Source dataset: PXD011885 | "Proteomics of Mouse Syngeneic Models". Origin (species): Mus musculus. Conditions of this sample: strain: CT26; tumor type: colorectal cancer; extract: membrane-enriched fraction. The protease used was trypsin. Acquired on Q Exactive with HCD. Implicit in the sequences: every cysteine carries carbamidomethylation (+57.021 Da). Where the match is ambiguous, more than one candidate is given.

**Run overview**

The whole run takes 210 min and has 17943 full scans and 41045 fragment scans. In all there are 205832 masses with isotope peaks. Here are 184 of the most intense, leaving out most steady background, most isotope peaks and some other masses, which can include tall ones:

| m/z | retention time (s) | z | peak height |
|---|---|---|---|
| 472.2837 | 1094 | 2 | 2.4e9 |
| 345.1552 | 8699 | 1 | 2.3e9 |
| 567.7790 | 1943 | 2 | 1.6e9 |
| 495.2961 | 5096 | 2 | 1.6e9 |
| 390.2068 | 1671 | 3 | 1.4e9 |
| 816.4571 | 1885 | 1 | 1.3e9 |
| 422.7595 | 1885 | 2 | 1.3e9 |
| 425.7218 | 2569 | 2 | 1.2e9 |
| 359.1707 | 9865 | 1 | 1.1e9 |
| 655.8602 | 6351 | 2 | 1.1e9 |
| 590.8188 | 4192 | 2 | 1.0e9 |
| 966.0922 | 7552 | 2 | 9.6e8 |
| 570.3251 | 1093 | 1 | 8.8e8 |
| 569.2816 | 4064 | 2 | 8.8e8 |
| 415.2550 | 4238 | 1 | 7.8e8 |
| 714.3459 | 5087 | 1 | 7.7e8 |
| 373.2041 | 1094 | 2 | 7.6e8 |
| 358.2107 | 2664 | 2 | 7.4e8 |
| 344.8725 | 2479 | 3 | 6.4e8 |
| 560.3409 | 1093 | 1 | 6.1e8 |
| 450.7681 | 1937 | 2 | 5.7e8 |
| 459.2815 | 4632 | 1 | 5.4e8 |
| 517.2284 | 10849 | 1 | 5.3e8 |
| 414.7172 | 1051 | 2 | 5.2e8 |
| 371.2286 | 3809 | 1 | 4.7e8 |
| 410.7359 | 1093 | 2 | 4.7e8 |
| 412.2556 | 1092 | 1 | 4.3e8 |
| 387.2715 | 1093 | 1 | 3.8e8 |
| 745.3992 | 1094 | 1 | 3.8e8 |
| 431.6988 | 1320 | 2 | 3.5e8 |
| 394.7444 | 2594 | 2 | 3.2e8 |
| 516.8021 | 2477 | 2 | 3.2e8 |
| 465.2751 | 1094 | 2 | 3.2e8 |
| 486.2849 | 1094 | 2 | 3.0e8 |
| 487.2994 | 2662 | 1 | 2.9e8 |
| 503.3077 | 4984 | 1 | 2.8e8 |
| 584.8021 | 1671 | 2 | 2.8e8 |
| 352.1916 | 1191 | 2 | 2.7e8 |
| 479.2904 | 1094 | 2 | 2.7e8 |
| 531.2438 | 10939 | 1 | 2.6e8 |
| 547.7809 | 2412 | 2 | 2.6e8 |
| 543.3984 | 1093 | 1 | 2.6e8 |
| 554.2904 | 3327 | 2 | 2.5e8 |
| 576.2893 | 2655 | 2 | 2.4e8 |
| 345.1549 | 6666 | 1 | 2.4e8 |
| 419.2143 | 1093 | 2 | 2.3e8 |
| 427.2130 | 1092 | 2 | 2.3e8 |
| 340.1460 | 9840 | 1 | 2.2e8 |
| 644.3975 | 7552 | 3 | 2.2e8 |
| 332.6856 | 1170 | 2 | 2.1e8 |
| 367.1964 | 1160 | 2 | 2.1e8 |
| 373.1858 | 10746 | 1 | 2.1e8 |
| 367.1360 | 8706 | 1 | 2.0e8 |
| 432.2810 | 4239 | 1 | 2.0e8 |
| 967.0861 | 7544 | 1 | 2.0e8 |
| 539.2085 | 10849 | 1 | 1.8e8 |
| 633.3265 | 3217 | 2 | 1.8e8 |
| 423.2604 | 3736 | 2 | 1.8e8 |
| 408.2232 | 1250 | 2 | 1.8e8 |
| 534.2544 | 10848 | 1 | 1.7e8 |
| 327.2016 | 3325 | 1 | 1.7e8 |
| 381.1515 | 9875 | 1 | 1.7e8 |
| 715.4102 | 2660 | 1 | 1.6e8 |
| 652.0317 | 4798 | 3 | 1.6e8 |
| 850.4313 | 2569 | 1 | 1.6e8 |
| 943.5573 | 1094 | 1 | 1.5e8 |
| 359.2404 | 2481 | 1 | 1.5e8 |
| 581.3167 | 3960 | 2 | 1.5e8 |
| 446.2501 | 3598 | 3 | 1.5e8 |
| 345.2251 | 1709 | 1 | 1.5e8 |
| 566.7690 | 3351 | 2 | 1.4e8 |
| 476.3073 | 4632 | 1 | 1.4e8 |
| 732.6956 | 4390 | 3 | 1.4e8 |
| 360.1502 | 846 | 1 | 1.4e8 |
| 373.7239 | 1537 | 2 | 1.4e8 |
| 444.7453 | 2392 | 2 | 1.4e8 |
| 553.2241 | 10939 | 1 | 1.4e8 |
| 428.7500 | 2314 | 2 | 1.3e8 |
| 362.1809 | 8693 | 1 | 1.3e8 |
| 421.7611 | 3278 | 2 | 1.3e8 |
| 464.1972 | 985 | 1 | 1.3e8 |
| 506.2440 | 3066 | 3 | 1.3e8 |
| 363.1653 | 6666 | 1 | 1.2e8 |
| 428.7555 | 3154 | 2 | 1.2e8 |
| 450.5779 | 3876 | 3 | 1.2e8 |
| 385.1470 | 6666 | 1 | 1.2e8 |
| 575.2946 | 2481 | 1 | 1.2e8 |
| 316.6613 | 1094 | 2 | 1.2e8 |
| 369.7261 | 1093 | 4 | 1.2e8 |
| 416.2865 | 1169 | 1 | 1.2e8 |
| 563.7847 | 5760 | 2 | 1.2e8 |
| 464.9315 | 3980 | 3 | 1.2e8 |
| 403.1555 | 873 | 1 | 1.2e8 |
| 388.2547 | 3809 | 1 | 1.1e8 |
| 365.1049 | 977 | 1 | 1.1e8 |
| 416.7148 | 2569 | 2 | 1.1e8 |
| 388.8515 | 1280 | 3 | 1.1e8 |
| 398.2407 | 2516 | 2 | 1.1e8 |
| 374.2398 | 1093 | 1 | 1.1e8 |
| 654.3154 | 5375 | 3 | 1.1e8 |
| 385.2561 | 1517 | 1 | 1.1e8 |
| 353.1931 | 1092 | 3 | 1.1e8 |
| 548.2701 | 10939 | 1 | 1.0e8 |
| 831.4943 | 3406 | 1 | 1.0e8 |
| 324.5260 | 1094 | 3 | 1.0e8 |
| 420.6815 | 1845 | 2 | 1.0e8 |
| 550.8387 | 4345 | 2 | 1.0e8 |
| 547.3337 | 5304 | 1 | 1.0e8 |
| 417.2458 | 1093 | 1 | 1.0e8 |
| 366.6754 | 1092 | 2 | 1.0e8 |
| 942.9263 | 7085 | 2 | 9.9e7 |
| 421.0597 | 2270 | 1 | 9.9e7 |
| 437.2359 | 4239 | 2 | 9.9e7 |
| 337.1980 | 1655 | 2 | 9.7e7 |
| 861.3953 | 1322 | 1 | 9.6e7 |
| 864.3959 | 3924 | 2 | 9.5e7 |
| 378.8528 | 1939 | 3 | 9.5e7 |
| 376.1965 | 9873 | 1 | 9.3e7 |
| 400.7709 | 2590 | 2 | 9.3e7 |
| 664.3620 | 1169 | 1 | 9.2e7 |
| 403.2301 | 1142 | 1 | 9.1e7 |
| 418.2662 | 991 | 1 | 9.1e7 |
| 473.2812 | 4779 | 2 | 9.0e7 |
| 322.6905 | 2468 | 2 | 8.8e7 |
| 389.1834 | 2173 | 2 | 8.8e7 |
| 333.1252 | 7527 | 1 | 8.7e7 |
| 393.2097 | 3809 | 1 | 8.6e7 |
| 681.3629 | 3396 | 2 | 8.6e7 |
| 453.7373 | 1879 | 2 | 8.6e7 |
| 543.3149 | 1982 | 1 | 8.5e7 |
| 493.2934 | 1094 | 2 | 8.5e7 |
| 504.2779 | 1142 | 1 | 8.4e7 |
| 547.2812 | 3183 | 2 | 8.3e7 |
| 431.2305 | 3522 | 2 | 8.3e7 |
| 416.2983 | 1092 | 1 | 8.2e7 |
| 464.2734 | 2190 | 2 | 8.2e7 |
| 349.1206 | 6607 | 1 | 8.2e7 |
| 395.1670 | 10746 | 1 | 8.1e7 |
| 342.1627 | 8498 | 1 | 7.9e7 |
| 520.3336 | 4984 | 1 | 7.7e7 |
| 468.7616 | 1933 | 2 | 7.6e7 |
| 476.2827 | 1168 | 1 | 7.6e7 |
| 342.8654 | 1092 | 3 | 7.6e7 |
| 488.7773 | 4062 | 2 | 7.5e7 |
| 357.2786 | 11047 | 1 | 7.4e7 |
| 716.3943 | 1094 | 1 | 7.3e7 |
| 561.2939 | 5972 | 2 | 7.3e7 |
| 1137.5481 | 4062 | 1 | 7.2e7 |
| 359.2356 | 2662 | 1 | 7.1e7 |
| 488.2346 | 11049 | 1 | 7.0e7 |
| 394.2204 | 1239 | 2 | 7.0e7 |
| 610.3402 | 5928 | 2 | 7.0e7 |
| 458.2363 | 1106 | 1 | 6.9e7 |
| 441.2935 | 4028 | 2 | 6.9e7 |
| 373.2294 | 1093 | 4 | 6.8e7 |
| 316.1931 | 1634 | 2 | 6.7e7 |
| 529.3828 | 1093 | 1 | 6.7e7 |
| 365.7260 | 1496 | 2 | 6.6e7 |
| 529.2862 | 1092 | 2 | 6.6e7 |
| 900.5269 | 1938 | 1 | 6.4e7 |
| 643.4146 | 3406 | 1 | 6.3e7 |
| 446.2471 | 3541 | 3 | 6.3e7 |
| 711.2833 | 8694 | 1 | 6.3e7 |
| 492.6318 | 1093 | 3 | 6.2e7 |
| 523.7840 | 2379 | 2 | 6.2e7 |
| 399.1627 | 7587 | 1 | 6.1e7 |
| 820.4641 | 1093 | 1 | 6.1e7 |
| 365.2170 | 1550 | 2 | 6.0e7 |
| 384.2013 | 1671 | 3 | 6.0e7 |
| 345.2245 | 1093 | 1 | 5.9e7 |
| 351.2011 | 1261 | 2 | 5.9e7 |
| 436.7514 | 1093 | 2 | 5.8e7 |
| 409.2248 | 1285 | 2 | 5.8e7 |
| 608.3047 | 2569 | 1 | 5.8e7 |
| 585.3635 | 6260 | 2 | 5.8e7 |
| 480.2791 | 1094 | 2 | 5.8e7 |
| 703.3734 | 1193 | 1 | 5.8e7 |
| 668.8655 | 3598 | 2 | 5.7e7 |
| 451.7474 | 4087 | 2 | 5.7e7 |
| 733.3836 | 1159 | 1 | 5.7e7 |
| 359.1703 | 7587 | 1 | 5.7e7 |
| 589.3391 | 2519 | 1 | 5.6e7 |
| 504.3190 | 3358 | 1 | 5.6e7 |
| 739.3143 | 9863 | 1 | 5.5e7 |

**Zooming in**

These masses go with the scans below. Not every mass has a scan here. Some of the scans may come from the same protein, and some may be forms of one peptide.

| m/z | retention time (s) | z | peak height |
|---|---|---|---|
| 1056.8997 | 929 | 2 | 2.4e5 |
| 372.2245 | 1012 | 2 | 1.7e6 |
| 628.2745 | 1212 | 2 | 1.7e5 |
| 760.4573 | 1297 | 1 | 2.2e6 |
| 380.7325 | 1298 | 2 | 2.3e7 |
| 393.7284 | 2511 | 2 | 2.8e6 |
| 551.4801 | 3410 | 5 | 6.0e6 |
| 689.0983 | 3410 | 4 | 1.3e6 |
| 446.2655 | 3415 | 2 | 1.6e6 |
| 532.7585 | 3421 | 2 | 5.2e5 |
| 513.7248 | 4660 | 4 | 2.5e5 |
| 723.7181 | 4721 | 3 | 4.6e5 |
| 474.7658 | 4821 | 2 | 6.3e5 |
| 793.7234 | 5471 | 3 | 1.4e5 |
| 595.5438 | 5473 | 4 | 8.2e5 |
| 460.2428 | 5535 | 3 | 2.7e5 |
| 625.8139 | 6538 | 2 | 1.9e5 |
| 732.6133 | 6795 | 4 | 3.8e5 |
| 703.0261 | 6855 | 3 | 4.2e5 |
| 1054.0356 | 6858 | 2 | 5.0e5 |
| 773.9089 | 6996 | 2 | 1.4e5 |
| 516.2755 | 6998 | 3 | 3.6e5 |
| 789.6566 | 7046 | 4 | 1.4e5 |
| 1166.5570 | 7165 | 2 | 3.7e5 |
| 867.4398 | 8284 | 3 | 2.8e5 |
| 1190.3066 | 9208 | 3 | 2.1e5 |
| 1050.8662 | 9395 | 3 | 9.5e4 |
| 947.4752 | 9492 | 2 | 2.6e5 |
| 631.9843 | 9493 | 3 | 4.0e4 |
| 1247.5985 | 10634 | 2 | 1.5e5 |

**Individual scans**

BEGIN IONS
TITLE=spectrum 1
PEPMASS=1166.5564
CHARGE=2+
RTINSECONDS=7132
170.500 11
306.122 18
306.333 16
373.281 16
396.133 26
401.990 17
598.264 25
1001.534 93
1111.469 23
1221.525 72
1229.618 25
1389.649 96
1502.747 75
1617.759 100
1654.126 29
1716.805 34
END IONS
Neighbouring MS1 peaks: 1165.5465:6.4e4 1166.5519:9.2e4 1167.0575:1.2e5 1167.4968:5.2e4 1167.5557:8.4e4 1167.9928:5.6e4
Candidate: GVEGSWVDICNNPAMEAEILK - probable, 90%
Source protein: Long-chain-fatty-acid--CoA ligase 4 (Acsl4, Q9QUJ7)
Annotation:
| m/z | ion |
|---|---|
| 373.281 | y(3) |
| 598.264 | b(6)-H2O |
| 1001.534 | y(9) |
| 1229.618 | y(11) |
| 1389.649 | y(12) |
| 1617.759 | y(14) |

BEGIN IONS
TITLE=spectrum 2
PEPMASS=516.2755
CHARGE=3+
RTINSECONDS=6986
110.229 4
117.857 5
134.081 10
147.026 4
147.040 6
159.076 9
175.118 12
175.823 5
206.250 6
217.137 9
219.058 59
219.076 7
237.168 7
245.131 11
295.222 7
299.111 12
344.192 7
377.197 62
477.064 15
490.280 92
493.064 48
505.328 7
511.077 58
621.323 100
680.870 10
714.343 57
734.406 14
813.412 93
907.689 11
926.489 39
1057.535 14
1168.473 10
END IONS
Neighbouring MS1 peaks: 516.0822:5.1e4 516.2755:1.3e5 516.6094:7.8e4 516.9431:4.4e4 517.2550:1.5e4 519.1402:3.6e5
Candidate: DALREEVLMLMAR - secure, 99%
Source protein: Small ribosomal subunit protein mS39 (Ptcd3, Q14C51)
Annotation:
| m/z | ion |
|---|---|
| 159.076 | a(2) |
| 175.118 | y(1) |
| 217.137 | int(LM-CO) |
| 245.131 | int(LM) |
| 377.197 | y(3) |
| 490.280 | y(4) |
| 621.323 | y(5) |
| 680.870 | y(11)++ |
| 714.343 | b(6) |
| 734.406 | y(6) |
| 813.412 | b(7) |
| 926.489 | b(8) |
| 1057.535 | b(9) |

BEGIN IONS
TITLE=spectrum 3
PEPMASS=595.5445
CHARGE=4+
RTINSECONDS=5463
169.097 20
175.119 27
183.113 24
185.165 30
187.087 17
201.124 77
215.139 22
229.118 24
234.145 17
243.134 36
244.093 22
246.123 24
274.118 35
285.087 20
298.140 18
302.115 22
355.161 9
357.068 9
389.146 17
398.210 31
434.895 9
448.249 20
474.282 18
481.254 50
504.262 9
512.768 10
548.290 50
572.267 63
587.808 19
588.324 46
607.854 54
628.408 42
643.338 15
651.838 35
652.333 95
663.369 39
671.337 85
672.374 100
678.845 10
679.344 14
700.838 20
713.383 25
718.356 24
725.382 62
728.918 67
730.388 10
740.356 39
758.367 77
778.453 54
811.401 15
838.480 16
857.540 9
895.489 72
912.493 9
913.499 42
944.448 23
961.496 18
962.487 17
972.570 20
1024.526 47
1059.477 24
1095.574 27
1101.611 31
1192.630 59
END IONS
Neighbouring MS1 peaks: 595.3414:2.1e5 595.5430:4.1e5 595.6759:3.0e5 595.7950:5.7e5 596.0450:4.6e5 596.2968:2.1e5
Candidate: KENAEVSWDQPAEGLHNWIR - secure, 99%
Source protein: Mitochondrial 10-formyltetrahydrofolate dehydrogenase (Aldh1l2, Q8K009)
Annotation:
| m/z | ion |
|---|---|
| 169.097 | int(PA) |
| 175.119 | y(1) |
| 201.124 | int(EV-CO) |
| 229.118 | int(EV) |
| 244.093 | int(EN) |
| 246.123 | int(SW-CO) |
| 274.118 | int(SW) |
| 298.140 | int(PAE) |
| 302.115 | int(WD) |
| 355.161 | b(3)-NH3 |
| 389.146 | int(SWD) |
| 398.210 | y(10)+++ |
| 448.249 | y(7)++ |
| 474.282 | y(3) |
| 504.262 | y(8)-NH3++ |
| 512.768 | y(8)++ |
| 548.290 | y(9)++ |
| 572.267 | b(5) |
| 587.808 | y(10)-H2O++ |
| 588.324 | y(4) |
| 643.338 | a(6) |
| 651.838 | y(11)-H2O++ |
| 652.333 | y(11)-NH3++ |
| 671.337 | b(6) |
| 718.356 | y(12)++ |
| 725.382 | y(5) |
| 740.356 | b(7)-H2O |
| 758.367 | b(7) |
| 811.401 | y(13)++ |
| 838.480 | y(6) |
| 895.489 | y(7) |
| 944.448 | b(8) |
| 1024.526 | y(8) |
| 1059.477 | b(9) |
| 1095.574 | y(9) |
| 1192.630 | y(10) |

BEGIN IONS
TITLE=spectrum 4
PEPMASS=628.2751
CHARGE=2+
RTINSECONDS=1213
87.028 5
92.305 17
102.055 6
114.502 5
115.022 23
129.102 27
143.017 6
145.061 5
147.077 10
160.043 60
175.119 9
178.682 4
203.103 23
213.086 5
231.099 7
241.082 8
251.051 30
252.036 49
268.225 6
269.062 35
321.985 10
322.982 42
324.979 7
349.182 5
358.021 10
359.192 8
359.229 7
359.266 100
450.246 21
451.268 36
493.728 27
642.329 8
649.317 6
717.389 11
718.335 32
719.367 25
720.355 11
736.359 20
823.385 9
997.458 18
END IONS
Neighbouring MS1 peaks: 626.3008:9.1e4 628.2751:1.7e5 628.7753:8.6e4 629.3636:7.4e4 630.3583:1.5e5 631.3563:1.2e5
Candidate: EESSSSSNVSSR - secure, 99%
Source protein: Transcription elongation factor A protein 1 (Tcea1, P10711)
Annotation:
| m/z | ion |
|---|---|
| 102.055 | a(1) |
| 175.119 | y(1) |
| 231.099 | a(2) |
| 241.082 | b(2)-H2O |
| 349.182 | y(3) |
| 649.317 | y(6) |
| 718.335 | y(7)-H2O |
| 736.359 | y(7) |
| 823.385 | y(8) |
| 997.458 | y(10) |

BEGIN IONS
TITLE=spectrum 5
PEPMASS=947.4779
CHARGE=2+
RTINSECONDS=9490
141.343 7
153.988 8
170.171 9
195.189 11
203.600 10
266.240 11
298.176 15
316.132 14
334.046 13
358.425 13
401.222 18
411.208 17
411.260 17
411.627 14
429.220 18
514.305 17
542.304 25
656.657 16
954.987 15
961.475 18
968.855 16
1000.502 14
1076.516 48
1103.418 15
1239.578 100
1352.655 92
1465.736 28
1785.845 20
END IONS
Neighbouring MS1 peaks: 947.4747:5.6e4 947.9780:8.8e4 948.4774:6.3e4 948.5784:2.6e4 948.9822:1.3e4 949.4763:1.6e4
Candidate: MPSLIIYDIMNELEGR - probable, 90%
Source protein: Small ribosomal subunit protein mS39 (Ptcd3, Q14C51)
Annotation:
| m/z | ion |
|---|---|
| 298.176 | int(PSL) |
| 316.132 | b(3) |
| 401.222 | a(4) |
| 411.208 | b(4)-H2O |
| 411.260 | int(PSLI) |
| 429.220 | b(4) |
| 514.305 | a(5) |
| 542.304 | b(5) |
| 961.475 | y(8) |
| 1076.516 | y(9) |
| 1239.578 | y(10) |
| 1352.655 | y(11) |
| 1465.736 | y(12) |

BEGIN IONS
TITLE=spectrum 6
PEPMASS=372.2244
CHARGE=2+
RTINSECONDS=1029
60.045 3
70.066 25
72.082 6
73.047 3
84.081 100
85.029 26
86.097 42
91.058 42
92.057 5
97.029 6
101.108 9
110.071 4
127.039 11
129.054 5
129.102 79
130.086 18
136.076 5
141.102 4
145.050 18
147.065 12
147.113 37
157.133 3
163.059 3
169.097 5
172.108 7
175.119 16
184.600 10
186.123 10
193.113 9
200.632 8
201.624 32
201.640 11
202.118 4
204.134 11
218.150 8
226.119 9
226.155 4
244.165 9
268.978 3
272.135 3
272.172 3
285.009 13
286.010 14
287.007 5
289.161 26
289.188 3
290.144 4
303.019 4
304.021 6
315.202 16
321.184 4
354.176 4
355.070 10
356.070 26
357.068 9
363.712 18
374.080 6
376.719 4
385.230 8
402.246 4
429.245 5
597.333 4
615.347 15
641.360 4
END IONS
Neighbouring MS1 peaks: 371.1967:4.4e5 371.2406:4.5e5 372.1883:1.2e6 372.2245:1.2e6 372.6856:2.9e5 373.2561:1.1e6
Candidate: KGAATPAK - probable, 95%
Source protein: Nucleolin (Ncl, P09405)
Annotation:
| m/z | ion |
|---|---|
| 70.066 | P immonium |
| 84.081 | K-NH3 immonium |
| 101.108 | a(1) |
| 129.102 | y(1)-H2O |
| 130.086 | y(1)-NH3 |
| 147.113 | y(1) |
| 169.097 | b(2)-NH3 |
| 186.123 | b(2) |
| 218.150 | y(2) |
| 315.202 | y(3) |
| 363.712 | precursor-NH3++ |
| 429.245 | b(5) |
| 597.333 | b(7) |
| 615.347 | y(7) |

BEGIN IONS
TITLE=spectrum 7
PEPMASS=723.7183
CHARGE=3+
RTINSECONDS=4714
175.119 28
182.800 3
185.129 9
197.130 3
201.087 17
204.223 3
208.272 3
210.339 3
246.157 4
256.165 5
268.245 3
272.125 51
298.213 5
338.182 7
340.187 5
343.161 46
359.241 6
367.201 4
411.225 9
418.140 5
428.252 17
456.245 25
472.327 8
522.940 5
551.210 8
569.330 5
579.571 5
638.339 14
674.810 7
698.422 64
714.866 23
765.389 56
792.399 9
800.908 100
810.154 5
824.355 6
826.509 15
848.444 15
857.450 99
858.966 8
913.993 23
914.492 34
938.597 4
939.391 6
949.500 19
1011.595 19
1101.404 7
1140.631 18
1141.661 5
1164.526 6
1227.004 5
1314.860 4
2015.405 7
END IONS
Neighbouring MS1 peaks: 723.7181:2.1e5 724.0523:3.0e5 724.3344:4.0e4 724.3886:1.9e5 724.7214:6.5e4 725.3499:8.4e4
Candidate: AAEALLATCQEGQKPEILAR - secure, 98%
Source protein: Nesprin-3 (Syne3, Q4FZC9)
Annotation:
| m/z | ion |
|---|---|
| 175.119 | y(1) |
| 185.129 | int(AL) |
| 201.087 | int(AE) |
| 246.157 | y(2) |
| 272.125 | b(3) |
| 298.213 | int(ALL) |
| 340.187 | int(PEI) |
| 343.161 | b(4) |
| 359.241 | y(3) |
| 418.140 | int(CQE) |
| 428.252 | a(5) |
| 456.245 | b(5) |
| 472.327 | y(4) |
| 569.330 | b(6) |
| 698.422 | y(6) |
| 714.866 | y(12)++ |
| 765.389 | y(13)++ |
| 792.399 | y(14)-NH3++ |
| 800.908 | y(14)++ |
| 826.509 | y(7) |
| 848.444 | y(15)-H2O++ |
| 857.450 | y(15)++ |
| 913.993 | y(16)++ |
| 914.492 | y(16)++ iso1 |
| 1011.595 | y(9) |
| 1140.631 | y(10) |

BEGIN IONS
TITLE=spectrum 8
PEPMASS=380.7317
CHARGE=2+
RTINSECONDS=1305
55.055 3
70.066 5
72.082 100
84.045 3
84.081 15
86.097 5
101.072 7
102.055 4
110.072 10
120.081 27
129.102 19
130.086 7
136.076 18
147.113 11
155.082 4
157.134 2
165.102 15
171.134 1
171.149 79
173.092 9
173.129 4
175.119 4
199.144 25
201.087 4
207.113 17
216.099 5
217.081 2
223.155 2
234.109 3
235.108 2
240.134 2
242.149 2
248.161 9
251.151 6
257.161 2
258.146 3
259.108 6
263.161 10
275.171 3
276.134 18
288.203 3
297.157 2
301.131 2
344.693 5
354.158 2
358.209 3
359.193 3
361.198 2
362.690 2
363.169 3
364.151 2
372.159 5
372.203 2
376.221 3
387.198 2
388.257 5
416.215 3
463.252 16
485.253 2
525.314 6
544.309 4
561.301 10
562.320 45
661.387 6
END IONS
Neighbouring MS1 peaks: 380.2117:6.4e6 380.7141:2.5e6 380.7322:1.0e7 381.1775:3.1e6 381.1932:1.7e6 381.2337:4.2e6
Candidate: VVVSQTK - secure, 98%
Source protein: Nucleolin (Ncl, P09405)
Annotation:
| m/z | ion |
|---|---|
| 72.082 | V immonium |
| 84.045 | Q-NH3 immonium |
| 84.081 | K-NH3 immonium |
| 101.072 | Q immonium |
| 129.102 | y(1)-H2O |
| 130.086 | y(1)-NH3 |
| 147.113 | y(1) |
| 171.149 | a(2) |
| 199.144 | b(2) |
| 216.099 | int(SQ) |
| 248.161 | y(2) |
| 358.209 | y(3)-H2O |
| 359.193 | y(3)-NH3 |
| 376.221 | y(3) |
| 416.215 | int(VSQT) |
| 463.252 | y(4) |
| 544.309 | y(5)-H2O |
| 562.320 | y(5) |
| 661.387 | y(6) |

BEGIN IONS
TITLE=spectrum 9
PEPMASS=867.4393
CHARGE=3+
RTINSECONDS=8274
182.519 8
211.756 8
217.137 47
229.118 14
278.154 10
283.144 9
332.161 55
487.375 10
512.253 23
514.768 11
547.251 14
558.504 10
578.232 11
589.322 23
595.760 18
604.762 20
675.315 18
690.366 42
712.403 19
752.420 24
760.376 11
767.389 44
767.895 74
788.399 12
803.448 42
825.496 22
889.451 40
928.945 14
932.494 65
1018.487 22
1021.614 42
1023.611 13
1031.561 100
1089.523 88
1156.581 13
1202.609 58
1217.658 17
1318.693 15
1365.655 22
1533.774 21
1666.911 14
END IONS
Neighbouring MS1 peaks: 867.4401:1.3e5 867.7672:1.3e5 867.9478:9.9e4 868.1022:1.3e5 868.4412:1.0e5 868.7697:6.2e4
Candidate: MIPASQYFSAGETSVVELTAEELK - probable, 90%
Source protein: Mitochondrial 10-formyltetrahydrofolate dehydrogenase (Aldh1l2, Q8K009)
Annotation:
| m/z | ion |
|---|---|
| 217.137 | a(2) |
| 547.251 | int(PASQY) |
| 589.322 | y(5) |
| 690.366 | y(6) |
| 788.399 | y(15)++ |
| 803.448 | y(7) |
| 932.494 | y(8) |
| 1031.561 | y(9) |
| 1217.658 | y(11) |
| 1318.693 | y(12) |

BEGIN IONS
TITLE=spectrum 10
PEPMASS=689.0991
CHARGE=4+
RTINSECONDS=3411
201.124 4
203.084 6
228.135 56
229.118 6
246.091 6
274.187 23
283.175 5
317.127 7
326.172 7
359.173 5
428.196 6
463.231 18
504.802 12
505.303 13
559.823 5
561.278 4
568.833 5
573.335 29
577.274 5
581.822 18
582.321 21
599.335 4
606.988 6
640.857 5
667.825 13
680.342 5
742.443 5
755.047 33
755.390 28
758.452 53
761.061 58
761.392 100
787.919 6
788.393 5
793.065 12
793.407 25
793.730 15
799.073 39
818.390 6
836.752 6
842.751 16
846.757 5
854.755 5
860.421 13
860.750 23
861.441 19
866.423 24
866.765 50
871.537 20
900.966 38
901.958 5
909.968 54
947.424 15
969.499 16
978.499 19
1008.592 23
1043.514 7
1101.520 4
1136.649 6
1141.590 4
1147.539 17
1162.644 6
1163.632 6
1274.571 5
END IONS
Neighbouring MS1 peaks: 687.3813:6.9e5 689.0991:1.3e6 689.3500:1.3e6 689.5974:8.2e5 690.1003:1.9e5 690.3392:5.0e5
Candidate: GVAMNPVEHPFGGGNH(ox)QHIGKPSTIR - secure, 98%
Source protein: Large ribosomal subunit protein uL2 (Rpl8, P62918)
Annotation:
| m/z | ion |
|---|---|
| 201.124 | int(VE-CO) |
| 203.084 | int(AM) |
| 228.135 | b(3) |
| 229.118 | int(VE) |
| 246.091 | int(MN) |
| 283.175 | int(GKP) |
| 317.127 | int(AMN) |
| 326.172 | int(PVE) |
| 359.173 | b(4) |
| 463.231 | int(PVEH) |
| 504.802 | y(9)++ |
| 505.303 | y(9)++ iso1 |
| 559.823 | y(10)-H2O++ |
| 568.833 | y(10)++ |
| 573.335 | y(5) |
| 606.988 | y(17)+++ |
| 758.452 | y(7) |
| 761.061 | y(21)+++ |
| 761.392 | y(21)+++ iso1 |
| 787.919 | y(15)++ |
| 799.073 | y(22)+++ |
| 842.751 | y(23)+++ |
| 860.421 | b(25)+++ |
| 860.750 | b(25)+++ iso1 |
| 861.441 | y(16)++ |
| 866.423 | y(24)+++ |
| 866.765 | y(24)+++ iso1 |
| 871.537 | y(8) |
| 900.966 | y(17)-H2O++ |
| 909.968 | y(17)++ |
| 969.499 | y(18)-H2O++ |
| 978.499 | y(18)++ |
| 1008.592 | y(9) |
| 1136.649 | y(10) |

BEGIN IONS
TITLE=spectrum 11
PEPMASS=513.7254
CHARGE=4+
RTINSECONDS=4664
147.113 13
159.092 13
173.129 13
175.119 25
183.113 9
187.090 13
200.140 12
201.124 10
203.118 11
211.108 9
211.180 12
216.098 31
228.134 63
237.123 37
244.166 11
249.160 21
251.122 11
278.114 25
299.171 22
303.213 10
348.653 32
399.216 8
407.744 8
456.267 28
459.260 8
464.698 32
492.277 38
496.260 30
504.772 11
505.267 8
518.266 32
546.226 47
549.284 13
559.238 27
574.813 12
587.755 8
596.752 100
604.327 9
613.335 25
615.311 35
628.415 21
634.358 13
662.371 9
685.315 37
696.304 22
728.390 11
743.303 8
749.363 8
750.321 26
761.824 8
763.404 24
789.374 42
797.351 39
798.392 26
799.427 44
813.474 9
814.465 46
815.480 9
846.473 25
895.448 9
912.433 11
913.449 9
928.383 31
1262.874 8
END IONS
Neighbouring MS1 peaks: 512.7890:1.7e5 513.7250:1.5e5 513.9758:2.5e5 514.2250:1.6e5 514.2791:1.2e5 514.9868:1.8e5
Candidate: SQWEETVTYMTHCHSR - secure, 99%
Source protein: Nesprin-3 (Syne3, Q4FZC9)
Annotation:
| m/z | ion |
|---|---|
| 159.092 | W immonium |
| 175.119 | y(1) |
| 216.098 | b(2) |
| 348.653 | y(5)++ |
| 399.216 | y(3) |
| 464.698 | y(7)++ |
| 546.226 | y(8)++ |
| 559.238 | y(4) |
| 587.755 | y(9)-H2O++ |
| 596.752 | y(9)++ |
| 696.304 | y(5) |
| 743.303 | b(6)-H2O |
| 797.351 | y(6) |
| 928.383 | y(7) |

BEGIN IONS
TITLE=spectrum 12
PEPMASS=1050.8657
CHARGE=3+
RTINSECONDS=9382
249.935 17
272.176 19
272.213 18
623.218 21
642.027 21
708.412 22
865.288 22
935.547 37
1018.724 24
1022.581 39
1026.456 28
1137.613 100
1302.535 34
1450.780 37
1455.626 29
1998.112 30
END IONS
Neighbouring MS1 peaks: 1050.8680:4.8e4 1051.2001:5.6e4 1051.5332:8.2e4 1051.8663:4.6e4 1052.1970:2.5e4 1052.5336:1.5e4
Candidate: LADLMEENQEELATIEALDSGAVYTLALK - uncertain, 60%
Source protein: Mitochondrial 10-formyltetrahydrofolate dehydrogenase (Aldh1l2, Q8K009), if the peptide is right
Annotation:
| m/z | ion |
|---|---|
| 708.412 | y(6) |
| 935.547 | y(9) |
| 1022.581 | y(10) |
| 1026.456 | b(9)-H2O |
| 1137.613 | y(11) |
| 1302.535 | b(11) |
| 1450.780 | y(14) |

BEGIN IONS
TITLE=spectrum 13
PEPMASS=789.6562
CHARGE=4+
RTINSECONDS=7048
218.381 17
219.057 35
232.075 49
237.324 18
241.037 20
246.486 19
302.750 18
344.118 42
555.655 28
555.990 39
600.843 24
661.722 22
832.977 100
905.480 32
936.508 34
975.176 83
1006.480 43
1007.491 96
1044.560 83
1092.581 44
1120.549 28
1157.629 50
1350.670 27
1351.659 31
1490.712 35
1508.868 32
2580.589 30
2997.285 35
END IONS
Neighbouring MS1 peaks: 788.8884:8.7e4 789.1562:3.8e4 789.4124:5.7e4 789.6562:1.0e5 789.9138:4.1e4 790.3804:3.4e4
Candidate: unknown

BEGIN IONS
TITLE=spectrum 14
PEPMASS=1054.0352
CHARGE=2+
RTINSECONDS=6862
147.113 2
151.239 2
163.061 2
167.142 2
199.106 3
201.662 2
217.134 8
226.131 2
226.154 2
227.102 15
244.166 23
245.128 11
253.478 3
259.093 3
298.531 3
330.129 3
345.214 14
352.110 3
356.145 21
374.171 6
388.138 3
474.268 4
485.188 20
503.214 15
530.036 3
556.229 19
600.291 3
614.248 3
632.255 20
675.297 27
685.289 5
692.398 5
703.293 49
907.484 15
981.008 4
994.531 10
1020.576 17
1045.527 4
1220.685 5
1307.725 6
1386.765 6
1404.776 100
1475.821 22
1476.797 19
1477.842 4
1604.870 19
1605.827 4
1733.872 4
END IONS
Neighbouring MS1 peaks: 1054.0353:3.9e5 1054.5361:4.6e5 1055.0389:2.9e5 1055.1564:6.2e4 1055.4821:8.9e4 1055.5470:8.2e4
Candidate: FPEEEAPSTVLSQSLFTPK - secure, 99%
Source protein: Dolichyl-diphosphooligosaccharide--protein glycosyltransferase subunit 2 (Rpn2, Q9DBG6)
Annotation:
| m/z | ion |
|---|---|
| 147.113 | y(1) |
| 199.106 | int(TP) |
| 217.134 | a(2) |
| 226.154 | y(2)-H2O |
| 227.102 | int(PE) |
| 244.166 | y(2) |
| 245.128 | b(2) |
| 259.093 | int(EE) |
| 330.129 | int(EEA) |
| 345.214 | y(3) |
| 356.145 | int(PEE) |
| 374.171 | b(3) |
| 388.138 | int(EEE) |
| 474.268 | y(4)-H2O |
| 485.188 | int(PEEE) |
| 503.214 | b(4) |
| 556.229 | int(PEEEA) |
| 614.248 | b(5)-H2O |
| 632.255 | b(5) |
| 675.297 | a(6) |
| 685.289 | b(6)-H2O |
| 692.398 | y(6) |
| 703.293 | b(6) |
| 907.484 | y(8) |
| 1020.576 | y(9) |
| 1045.527 | precursor-NH3++ |
| 1220.685 | y(11) |
| 1307.725 | y(12) |
| 1386.765 | y(13)-H2O |
| 1404.776 | y(13) |
| 1475.821 | y(14) |
| 1604.870 | y(15) |
| 1733.872 | y(16) |

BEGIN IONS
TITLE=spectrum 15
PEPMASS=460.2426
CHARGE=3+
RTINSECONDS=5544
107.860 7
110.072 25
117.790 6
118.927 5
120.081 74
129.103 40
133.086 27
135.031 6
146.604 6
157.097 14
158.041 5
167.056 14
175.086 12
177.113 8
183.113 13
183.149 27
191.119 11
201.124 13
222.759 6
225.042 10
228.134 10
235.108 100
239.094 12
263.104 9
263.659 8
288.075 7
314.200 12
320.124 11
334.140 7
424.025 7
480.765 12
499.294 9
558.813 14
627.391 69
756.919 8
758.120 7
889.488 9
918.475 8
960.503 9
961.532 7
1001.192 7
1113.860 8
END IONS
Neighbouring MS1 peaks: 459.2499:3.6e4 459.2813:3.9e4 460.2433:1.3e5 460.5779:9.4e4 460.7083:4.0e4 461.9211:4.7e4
Candidate: DFGVAFDPLNRK - probable, 90%
Source protein: Nesprin-3 (Syne3, Q4FZC9)
Annotation:
| m/z | ion |
|---|---|
| 120.081 | F immonium |
| 129.103 | y(1)-H2O |
| 157.097 | int(GV) |
| 228.134 | int(LN) |
| 235.108 | a(2) |
| 263.104 | b(2) |
| 314.200 | y(5)++ |
| 320.124 | b(3) |
| 334.140 | int(AFD) |
| 480.765 | y(8)++ |
| 558.813 | y(10)++ |
| 627.391 | y(5) |
| 889.488 | y(7) |

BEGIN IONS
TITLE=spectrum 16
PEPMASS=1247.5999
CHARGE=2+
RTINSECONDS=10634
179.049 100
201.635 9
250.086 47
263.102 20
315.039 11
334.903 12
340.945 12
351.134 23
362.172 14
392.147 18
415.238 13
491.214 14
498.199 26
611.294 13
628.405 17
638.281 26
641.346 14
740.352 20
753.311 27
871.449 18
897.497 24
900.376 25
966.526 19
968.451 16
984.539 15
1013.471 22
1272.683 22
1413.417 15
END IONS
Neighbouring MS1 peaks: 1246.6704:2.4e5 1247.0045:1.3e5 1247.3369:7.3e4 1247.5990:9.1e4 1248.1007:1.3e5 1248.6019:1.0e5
Candidate: FDVFEDFISPTTAAQTLLFTAC - secure, 99%
Source protein: Importin-7 (Ipo7, Q9EPL8)
Annotation:
| m/z | ion |
|---|---|
| 179.049 | y(1) |
| 250.086 | y(2) |
| 263.102 | b(2) |
| 351.134 | y(3) |
| 362.172 | b(3) |
| 392.147 | int(FED) |
| 491.214 | int(DVFE) |
| 498.199 | y(4) |
| 611.294 | y(5) |
| 638.281 | b(5) |
| 753.311 | b(6) |
| 900.376 | b(7) |
| 1013.471 | b(8) |

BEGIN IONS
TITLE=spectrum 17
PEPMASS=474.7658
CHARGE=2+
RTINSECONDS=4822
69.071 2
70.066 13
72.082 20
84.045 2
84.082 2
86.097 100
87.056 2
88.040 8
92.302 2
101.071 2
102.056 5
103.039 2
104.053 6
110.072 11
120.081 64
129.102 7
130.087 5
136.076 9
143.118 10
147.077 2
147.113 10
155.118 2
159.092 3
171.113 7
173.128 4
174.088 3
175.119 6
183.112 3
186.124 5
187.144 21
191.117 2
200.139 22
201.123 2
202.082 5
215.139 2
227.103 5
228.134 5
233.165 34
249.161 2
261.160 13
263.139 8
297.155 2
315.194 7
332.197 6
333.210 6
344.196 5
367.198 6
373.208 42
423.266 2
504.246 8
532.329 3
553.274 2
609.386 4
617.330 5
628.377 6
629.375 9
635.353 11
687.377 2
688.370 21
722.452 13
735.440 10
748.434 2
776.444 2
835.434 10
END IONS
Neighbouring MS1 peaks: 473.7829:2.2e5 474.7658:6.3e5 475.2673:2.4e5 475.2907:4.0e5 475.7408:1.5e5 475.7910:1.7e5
Candidate: IFALMPEK - secure, 99%
Source protein: Small ribosomal subunit protein mS39 (Ptcd3, Q14C51)
Annotation:
| m/z | ion |
|---|---|
| 70.066 | P immonium |
| 84.045 | E-H2O immonium |
| 84.082 | K-NH3 immonium |
| 86.097 | L/I immonium |
| 102.056 | E immonium |
| 104.053 | M immonium |
| 120.081 | F immonium |
| 129.102 | y(1)-H2O |
| 130.087 | y(1)-NH3 |
| 147.113 | y(1) |
| 227.103 | int(PE) |
| 233.165 | a(2) |
| 261.160 | b(2) |
| 332.197 | b(3) |
| 373.208 | y(3) |
| 504.246 | y(4) |
| 617.330 | y(5) |
| 688.370 | y(6) |
| 835.434 | y(7) |

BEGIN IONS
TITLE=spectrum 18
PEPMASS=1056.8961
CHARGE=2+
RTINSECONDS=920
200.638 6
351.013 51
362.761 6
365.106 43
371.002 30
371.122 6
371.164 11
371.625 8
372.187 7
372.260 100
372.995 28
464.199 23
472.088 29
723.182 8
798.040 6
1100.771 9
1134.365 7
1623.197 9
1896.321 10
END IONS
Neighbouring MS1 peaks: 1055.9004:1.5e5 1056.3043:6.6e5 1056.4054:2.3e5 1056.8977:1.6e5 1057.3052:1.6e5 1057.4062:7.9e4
Candidate: no peptide assigned

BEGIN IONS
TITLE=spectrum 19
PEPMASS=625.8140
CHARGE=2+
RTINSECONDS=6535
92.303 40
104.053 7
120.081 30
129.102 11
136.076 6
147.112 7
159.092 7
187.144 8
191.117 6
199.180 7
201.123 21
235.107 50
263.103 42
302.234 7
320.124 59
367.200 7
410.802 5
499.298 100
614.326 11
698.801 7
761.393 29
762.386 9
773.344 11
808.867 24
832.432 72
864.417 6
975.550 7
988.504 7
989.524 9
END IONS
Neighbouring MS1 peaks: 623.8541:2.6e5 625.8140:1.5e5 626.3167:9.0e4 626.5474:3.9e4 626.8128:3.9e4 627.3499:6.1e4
Against scan 15, this peptide measures about 128.09 Da lighter. Shared peaks include that scan's b(2) and b(3). Shifted by that mass: that scan's y(5) to 499.298 (y(4) here), y(7) to 761.393 (y(6) here).
Candidate: DFGVAFDPLNR - secure, 99%
Source protein: Nesprin-3 (Syne3, Q4FZC9)
Annotation:
| m/z | ion |
|---|---|
| 120.081 | F immonium |
| 235.107 | a(2) |
| 263.103 | b(2) |
| 320.124 | b(3) |
| 499.298 | y(4) |
| 614.326 | y(5) |
| 761.393 | y(6) |
| 832.432 | y(7) |

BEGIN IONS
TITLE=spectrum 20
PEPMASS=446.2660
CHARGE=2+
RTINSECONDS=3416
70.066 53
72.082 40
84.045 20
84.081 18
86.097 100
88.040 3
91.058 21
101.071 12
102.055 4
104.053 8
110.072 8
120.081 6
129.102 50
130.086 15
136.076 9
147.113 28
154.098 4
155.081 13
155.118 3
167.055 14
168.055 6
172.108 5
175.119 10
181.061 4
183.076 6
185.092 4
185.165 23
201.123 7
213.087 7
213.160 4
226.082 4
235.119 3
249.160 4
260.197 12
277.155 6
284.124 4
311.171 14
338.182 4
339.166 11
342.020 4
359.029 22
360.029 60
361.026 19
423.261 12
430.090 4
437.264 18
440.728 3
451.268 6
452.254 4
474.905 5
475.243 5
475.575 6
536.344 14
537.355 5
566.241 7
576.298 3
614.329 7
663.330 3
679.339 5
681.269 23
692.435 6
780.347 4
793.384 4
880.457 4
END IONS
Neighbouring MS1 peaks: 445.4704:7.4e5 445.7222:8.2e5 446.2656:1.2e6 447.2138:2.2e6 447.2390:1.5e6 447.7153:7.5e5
Candidate: QAGVIYLK - probable, 85%
Source protein: Importin-7 (Ipo7, Q9EPL8)
Annotation:
| m/z | ion |
|---|---|
| 72.082 | V immonium |
| 84.045 | Q-NH3 immonium |
| 84.081 | K-NH3 immonium |
| 86.097 | L/I immonium |
| 101.071 | a(1) |
| 129.102 | y(1)-H2O |
| 130.086 | y(1)-NH3 |
| 136.076 | Y immonium |
| 147.113 | y(1) |
| 172.108 | a(2) |
| 183.076 | b(2)-NH3 |
| 260.197 | y(2) |
| 338.182 | b(4)-H2O |
| 339.166 | b(4)-NH3 |
| 423.261 | y(3) |
| 437.264 | precursor-H2O++ |
| 451.268 | b(5)-H2O |
| 452.254 | b(5)-NH3 |
| 536.344 | y(4) |
| 614.329 | b(6)-H2O |
| 692.435 | y(6) |

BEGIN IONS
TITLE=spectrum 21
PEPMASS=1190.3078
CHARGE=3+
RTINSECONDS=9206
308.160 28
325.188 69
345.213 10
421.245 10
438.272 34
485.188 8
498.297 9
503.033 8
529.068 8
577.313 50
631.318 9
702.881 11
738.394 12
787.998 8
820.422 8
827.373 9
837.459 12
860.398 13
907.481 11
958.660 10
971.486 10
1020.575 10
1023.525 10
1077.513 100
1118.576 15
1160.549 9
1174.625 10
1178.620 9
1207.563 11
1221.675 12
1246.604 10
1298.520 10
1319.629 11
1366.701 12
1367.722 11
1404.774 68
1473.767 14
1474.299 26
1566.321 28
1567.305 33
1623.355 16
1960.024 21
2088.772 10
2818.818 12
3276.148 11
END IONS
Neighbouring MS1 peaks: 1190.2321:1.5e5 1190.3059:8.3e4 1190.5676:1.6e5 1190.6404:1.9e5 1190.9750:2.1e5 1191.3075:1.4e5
Compared with scan 14, this peptide measures about 1461.85 Da heavier. The peaks in common include that scan's y(3), y(8), y(9) and y(13).
Candidate: NPILWNVADVVIKFPEEEAPSTVLSQSLFTPK - probable, 90%
Source protein: Dolichyl-diphosphooligosaccharide--protein glycosyltransferase subunit 2 (Rpn2, Q9DBG6)
Annotation:
| m/z | ion |
|---|---|
| 308.160 | b(3)-NH3 |
| 325.188 | b(3) |
| 345.213 | y(3) |
| 421.245 | b(4)-NH3 |
| 438.272 | b(4) |
| 485.188 | int(PEEE) |
| 738.394 | b(6) |
| 837.459 | b(7) |
| 907.481 | y(8) |
| 971.486 | y(18)-H2O++ |
| 1020.575 | y(9) |
| 1023.525 | b(9) |
| 1174.625 | y(21)++ |
| 1221.675 | b(11) |
| 1404.774 | y(13) |
| 1473.767 | b(27)-H2O++ |
| 1566.321 | y(28)++ |

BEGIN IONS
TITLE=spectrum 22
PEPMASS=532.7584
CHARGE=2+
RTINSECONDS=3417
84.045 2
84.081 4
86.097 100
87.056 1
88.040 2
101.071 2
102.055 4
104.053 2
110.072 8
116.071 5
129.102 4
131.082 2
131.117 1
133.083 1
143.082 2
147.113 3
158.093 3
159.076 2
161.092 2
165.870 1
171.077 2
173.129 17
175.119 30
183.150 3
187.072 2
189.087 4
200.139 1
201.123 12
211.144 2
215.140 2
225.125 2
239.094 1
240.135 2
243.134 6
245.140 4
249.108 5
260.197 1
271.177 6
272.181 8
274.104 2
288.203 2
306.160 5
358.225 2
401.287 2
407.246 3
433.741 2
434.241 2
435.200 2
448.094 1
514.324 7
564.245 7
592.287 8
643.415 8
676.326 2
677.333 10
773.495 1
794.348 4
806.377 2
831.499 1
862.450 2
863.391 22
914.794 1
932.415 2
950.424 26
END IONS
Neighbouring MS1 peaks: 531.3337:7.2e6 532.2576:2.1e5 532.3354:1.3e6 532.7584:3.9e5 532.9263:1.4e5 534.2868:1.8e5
Candidate: ISGELEEMR picked at isotope +1 - secure, 99%
Source protein: Nesprin-3 (Syne3, Q4FZC9)
Annotation:
| m/z | ion |
|---|---|
| 84.045 | E-H2O immonium |
| 86.097 | L/I immonium |
| 102.055 | E immonium |
| 104.053 | M immonium |
| 158.093 | y(1)-NH3 |
| 159.076 | int(GE-CO) |
| 173.129 | a(2) |
| 175.119 | y(1) |
| 187.072 | int(GE) |
| 201.123 | b(2) |
| 215.140 | int(EL-CO) |
| 225.125 | int(EL-H2O) |
| 240.135 | b(3)-H2O |
| 243.134 | int(EL) |
| 274.104 | int(SGE) |
| 306.160 | y(2) |
| 435.200 | y(3) |
| 564.245 | y(4) |
| 677.333 | y(5) |
| 806.377 | y(6) |
| 863.391 | y(7) |
| 932.415 | y(8)-H2O |
| 950.424 | y(8) |

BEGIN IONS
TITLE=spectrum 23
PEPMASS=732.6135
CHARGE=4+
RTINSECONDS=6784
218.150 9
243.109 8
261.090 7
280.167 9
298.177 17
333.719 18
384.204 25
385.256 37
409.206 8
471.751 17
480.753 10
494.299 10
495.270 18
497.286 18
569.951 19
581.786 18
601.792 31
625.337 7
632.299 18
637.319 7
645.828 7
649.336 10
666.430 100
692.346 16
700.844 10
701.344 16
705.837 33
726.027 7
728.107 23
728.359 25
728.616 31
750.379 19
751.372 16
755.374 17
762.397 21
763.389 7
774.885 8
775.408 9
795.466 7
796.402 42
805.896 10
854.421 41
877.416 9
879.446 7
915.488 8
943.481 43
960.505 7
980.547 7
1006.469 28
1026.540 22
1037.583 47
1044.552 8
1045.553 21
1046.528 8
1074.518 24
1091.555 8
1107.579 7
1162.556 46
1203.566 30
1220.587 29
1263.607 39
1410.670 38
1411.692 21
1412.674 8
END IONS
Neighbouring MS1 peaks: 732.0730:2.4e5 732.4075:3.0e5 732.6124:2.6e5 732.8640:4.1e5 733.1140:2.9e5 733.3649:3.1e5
Candidate: QVQRPGFFMEPTVFTGVEDHMYLAK - secure, 99%
Source protein: Mitochondrial 10-formyltetrahydrofolate dehydrogenase (Aldh1l2, Q8K009)
Annotation:
| m/z | ion |
|---|---|
| 218.150 | y(2) |
| 261.090 | int(ME) |
| 280.167 | int(PTV-H2O) |
| 298.177 | int(PTV) |
| 471.751 | b(8)-H2O++ |
| 480.753 | b(8)++ |
| 494.299 | y(4) |
| 495.270 | b(4)-NH3 |
| 569.951 | y(15)+++ |
| 581.786 | y(10)++ |
| 601.792 | b(10)-H2O++ |
| 625.337 | y(5) |
| 632.299 | y(11)++ |
| 649.336 | b(6)-NH3 |
| 700.844 | b(12)-H2O++ |
| 701.344 | b(12)-NH3++ |
| 705.837 | y(12)++ |
| 728.107 | precursor-H2O++++ |
| 728.359 | precursor-NH3++++ |
| 728.616 | precursor-NH3++++ iso1 |
| 750.379 | b(13)-H2O++ |
| 755.374 | y(13)++ |
| 762.397 | y(6) |
| 796.402 | b(7)-NH3 |
| 805.896 | y(14)++ |
| 854.421 | y(15)++ |
| 877.416 | y(7) |
| 943.481 | b(8)-NH3 |
| 960.505 | b(8) |
| 1006.469 | y(8) |
| 1074.518 | b(9)-NH3 |
| 1091.555 | b(9) |
| 1162.556 | y(10) |
| 1203.566 | b(10)-NH3 |
| 1220.587 | b(10) |
| 1263.607 | y(11) |
| 1410.670 | y(12) |
Another precursor seems to contribute: VFHLPTTTFIGGQEPALPLR (3+, m/z 732.07): b(3) 384.204, y(3) 385.256, b(4) 497.286, y(6) 666.430, y(7) 795.466, y(9) 980.547, b(9) 1044.552

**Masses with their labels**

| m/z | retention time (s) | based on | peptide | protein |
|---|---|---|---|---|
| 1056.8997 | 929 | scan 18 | unlabelled | - |
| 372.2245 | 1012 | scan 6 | KGAATPAK | Ncl |
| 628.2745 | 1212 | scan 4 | EESSSSSNVSSR | Tcea1 |
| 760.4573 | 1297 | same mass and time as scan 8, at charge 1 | VVVSQTK | Ncl |
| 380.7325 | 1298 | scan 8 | VVVSQTK | Ncl |
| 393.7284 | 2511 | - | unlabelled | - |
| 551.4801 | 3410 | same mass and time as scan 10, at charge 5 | GVAMNPVEHPFGGGNH(ox)QHIGKPSTIR | Rpl8 |
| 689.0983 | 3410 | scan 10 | GVAMNPVEHPFGGGNH(ox)QHIGKPSTIR | Rpl8 |
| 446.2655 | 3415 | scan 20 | QAGVIYLK | Ipo7 |
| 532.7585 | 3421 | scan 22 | ISGELEEMR picked at isotope +1 | Syne3 |
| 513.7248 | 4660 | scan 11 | SQWEETVTYMTHCHSR | Syne3 |
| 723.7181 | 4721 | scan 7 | AAEALLATCQEGQKPEILAR | Syne3 |
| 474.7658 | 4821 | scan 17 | IFALMPEK | Ptcd3 |
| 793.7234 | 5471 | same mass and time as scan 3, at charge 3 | KENAEVSWDQPAEGLHNWIR | Aldh1l2 |
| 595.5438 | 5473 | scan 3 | KENAEVSWDQPAEGLHNWIR | Aldh1l2 |
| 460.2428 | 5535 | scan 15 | DFGVAFDPLNRK | Syne3 |
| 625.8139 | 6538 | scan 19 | DFGVAFDPLNR | Syne3 |
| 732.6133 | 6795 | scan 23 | QVQRPGFFMEPTVFTGVEDHMYLAK | Aldh1l2 |
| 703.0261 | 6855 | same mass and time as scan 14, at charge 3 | FPEEEAPSTVLSQSLFTPK | Rpn2 |
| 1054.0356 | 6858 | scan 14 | FPEEEAPSTVLSQSLFTPK | Rpn2 |
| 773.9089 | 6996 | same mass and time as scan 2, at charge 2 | DALREEVLMLMAR | Ptcd3 |
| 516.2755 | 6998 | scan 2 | DALREEVLMLMAR | Ptcd3 |
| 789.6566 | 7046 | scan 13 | unlabelled | - |
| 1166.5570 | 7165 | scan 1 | GVEGSWVDICNNPAMEAEILK | Acsl4 |
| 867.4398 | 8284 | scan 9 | MIPASQYFSAGETSVVELTAEELK | Aldh1l2 |
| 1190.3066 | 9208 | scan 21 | NPILWNVADVVIKFPEEEAPSTVLSQSLFTPK | Rpn2 |
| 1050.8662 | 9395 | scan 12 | LADLMEENQEELATIEALDSGAVYTLALK (uncertain) | Aldh1l2, if the peptide is right |
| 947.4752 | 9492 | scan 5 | MPSLIIYDIMNELEGR | Ptcd3 |
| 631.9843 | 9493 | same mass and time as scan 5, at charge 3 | MPSLIIYDIMNELEGR | Ptcd3 |
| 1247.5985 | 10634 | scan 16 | FDVFEDFISPTTAAQTLLFTAC | Ipo7 |

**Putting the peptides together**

- Scans 2, 5 and 17: 3 peptides of Small ribosomal subunit protein mS39 (Ptcd3, Q14C51). These scans cover residues 246-253, 388-403 and 525-537 of its 685 residues.
- Scans 3, 9 and 23: 3 peptides of Mitochondrial 10-formyltetrahydrofolate dehydrogenase (Aldh1l2, Q8K009). These scans cover residues 228-247, 320-343 and 799-823 of its 923 residues. Scan 12 may belong here too.
- Scans 6 and 8: 2 peptides of Nucleolin (Ncl, P09405). These scans cover residues 64-70 and 125-132 of its 707 residues.
- Scans 7, 11, 15, 19 and 22: 5 peptides of Nesprin-3 (Syne3, Q4FZC9). These scans cover residues 67-86, 92-107, 298-306 and 551-562 of its 975 residues.
- Scans 14 and 21: 2 peptides of Dolichyl-diphosphooligosaccharide--protein glycosyltransferase subunit 2 (Rpn2, Q9DBG6). These scans cover residues 492-523 of its 631 residues.
- Scans 16 and 20: 2 peptides of Importin-7 (Ipo7, Q9EPL8). These scans cover residues 54-61 and 380-401 of its 1038 residues.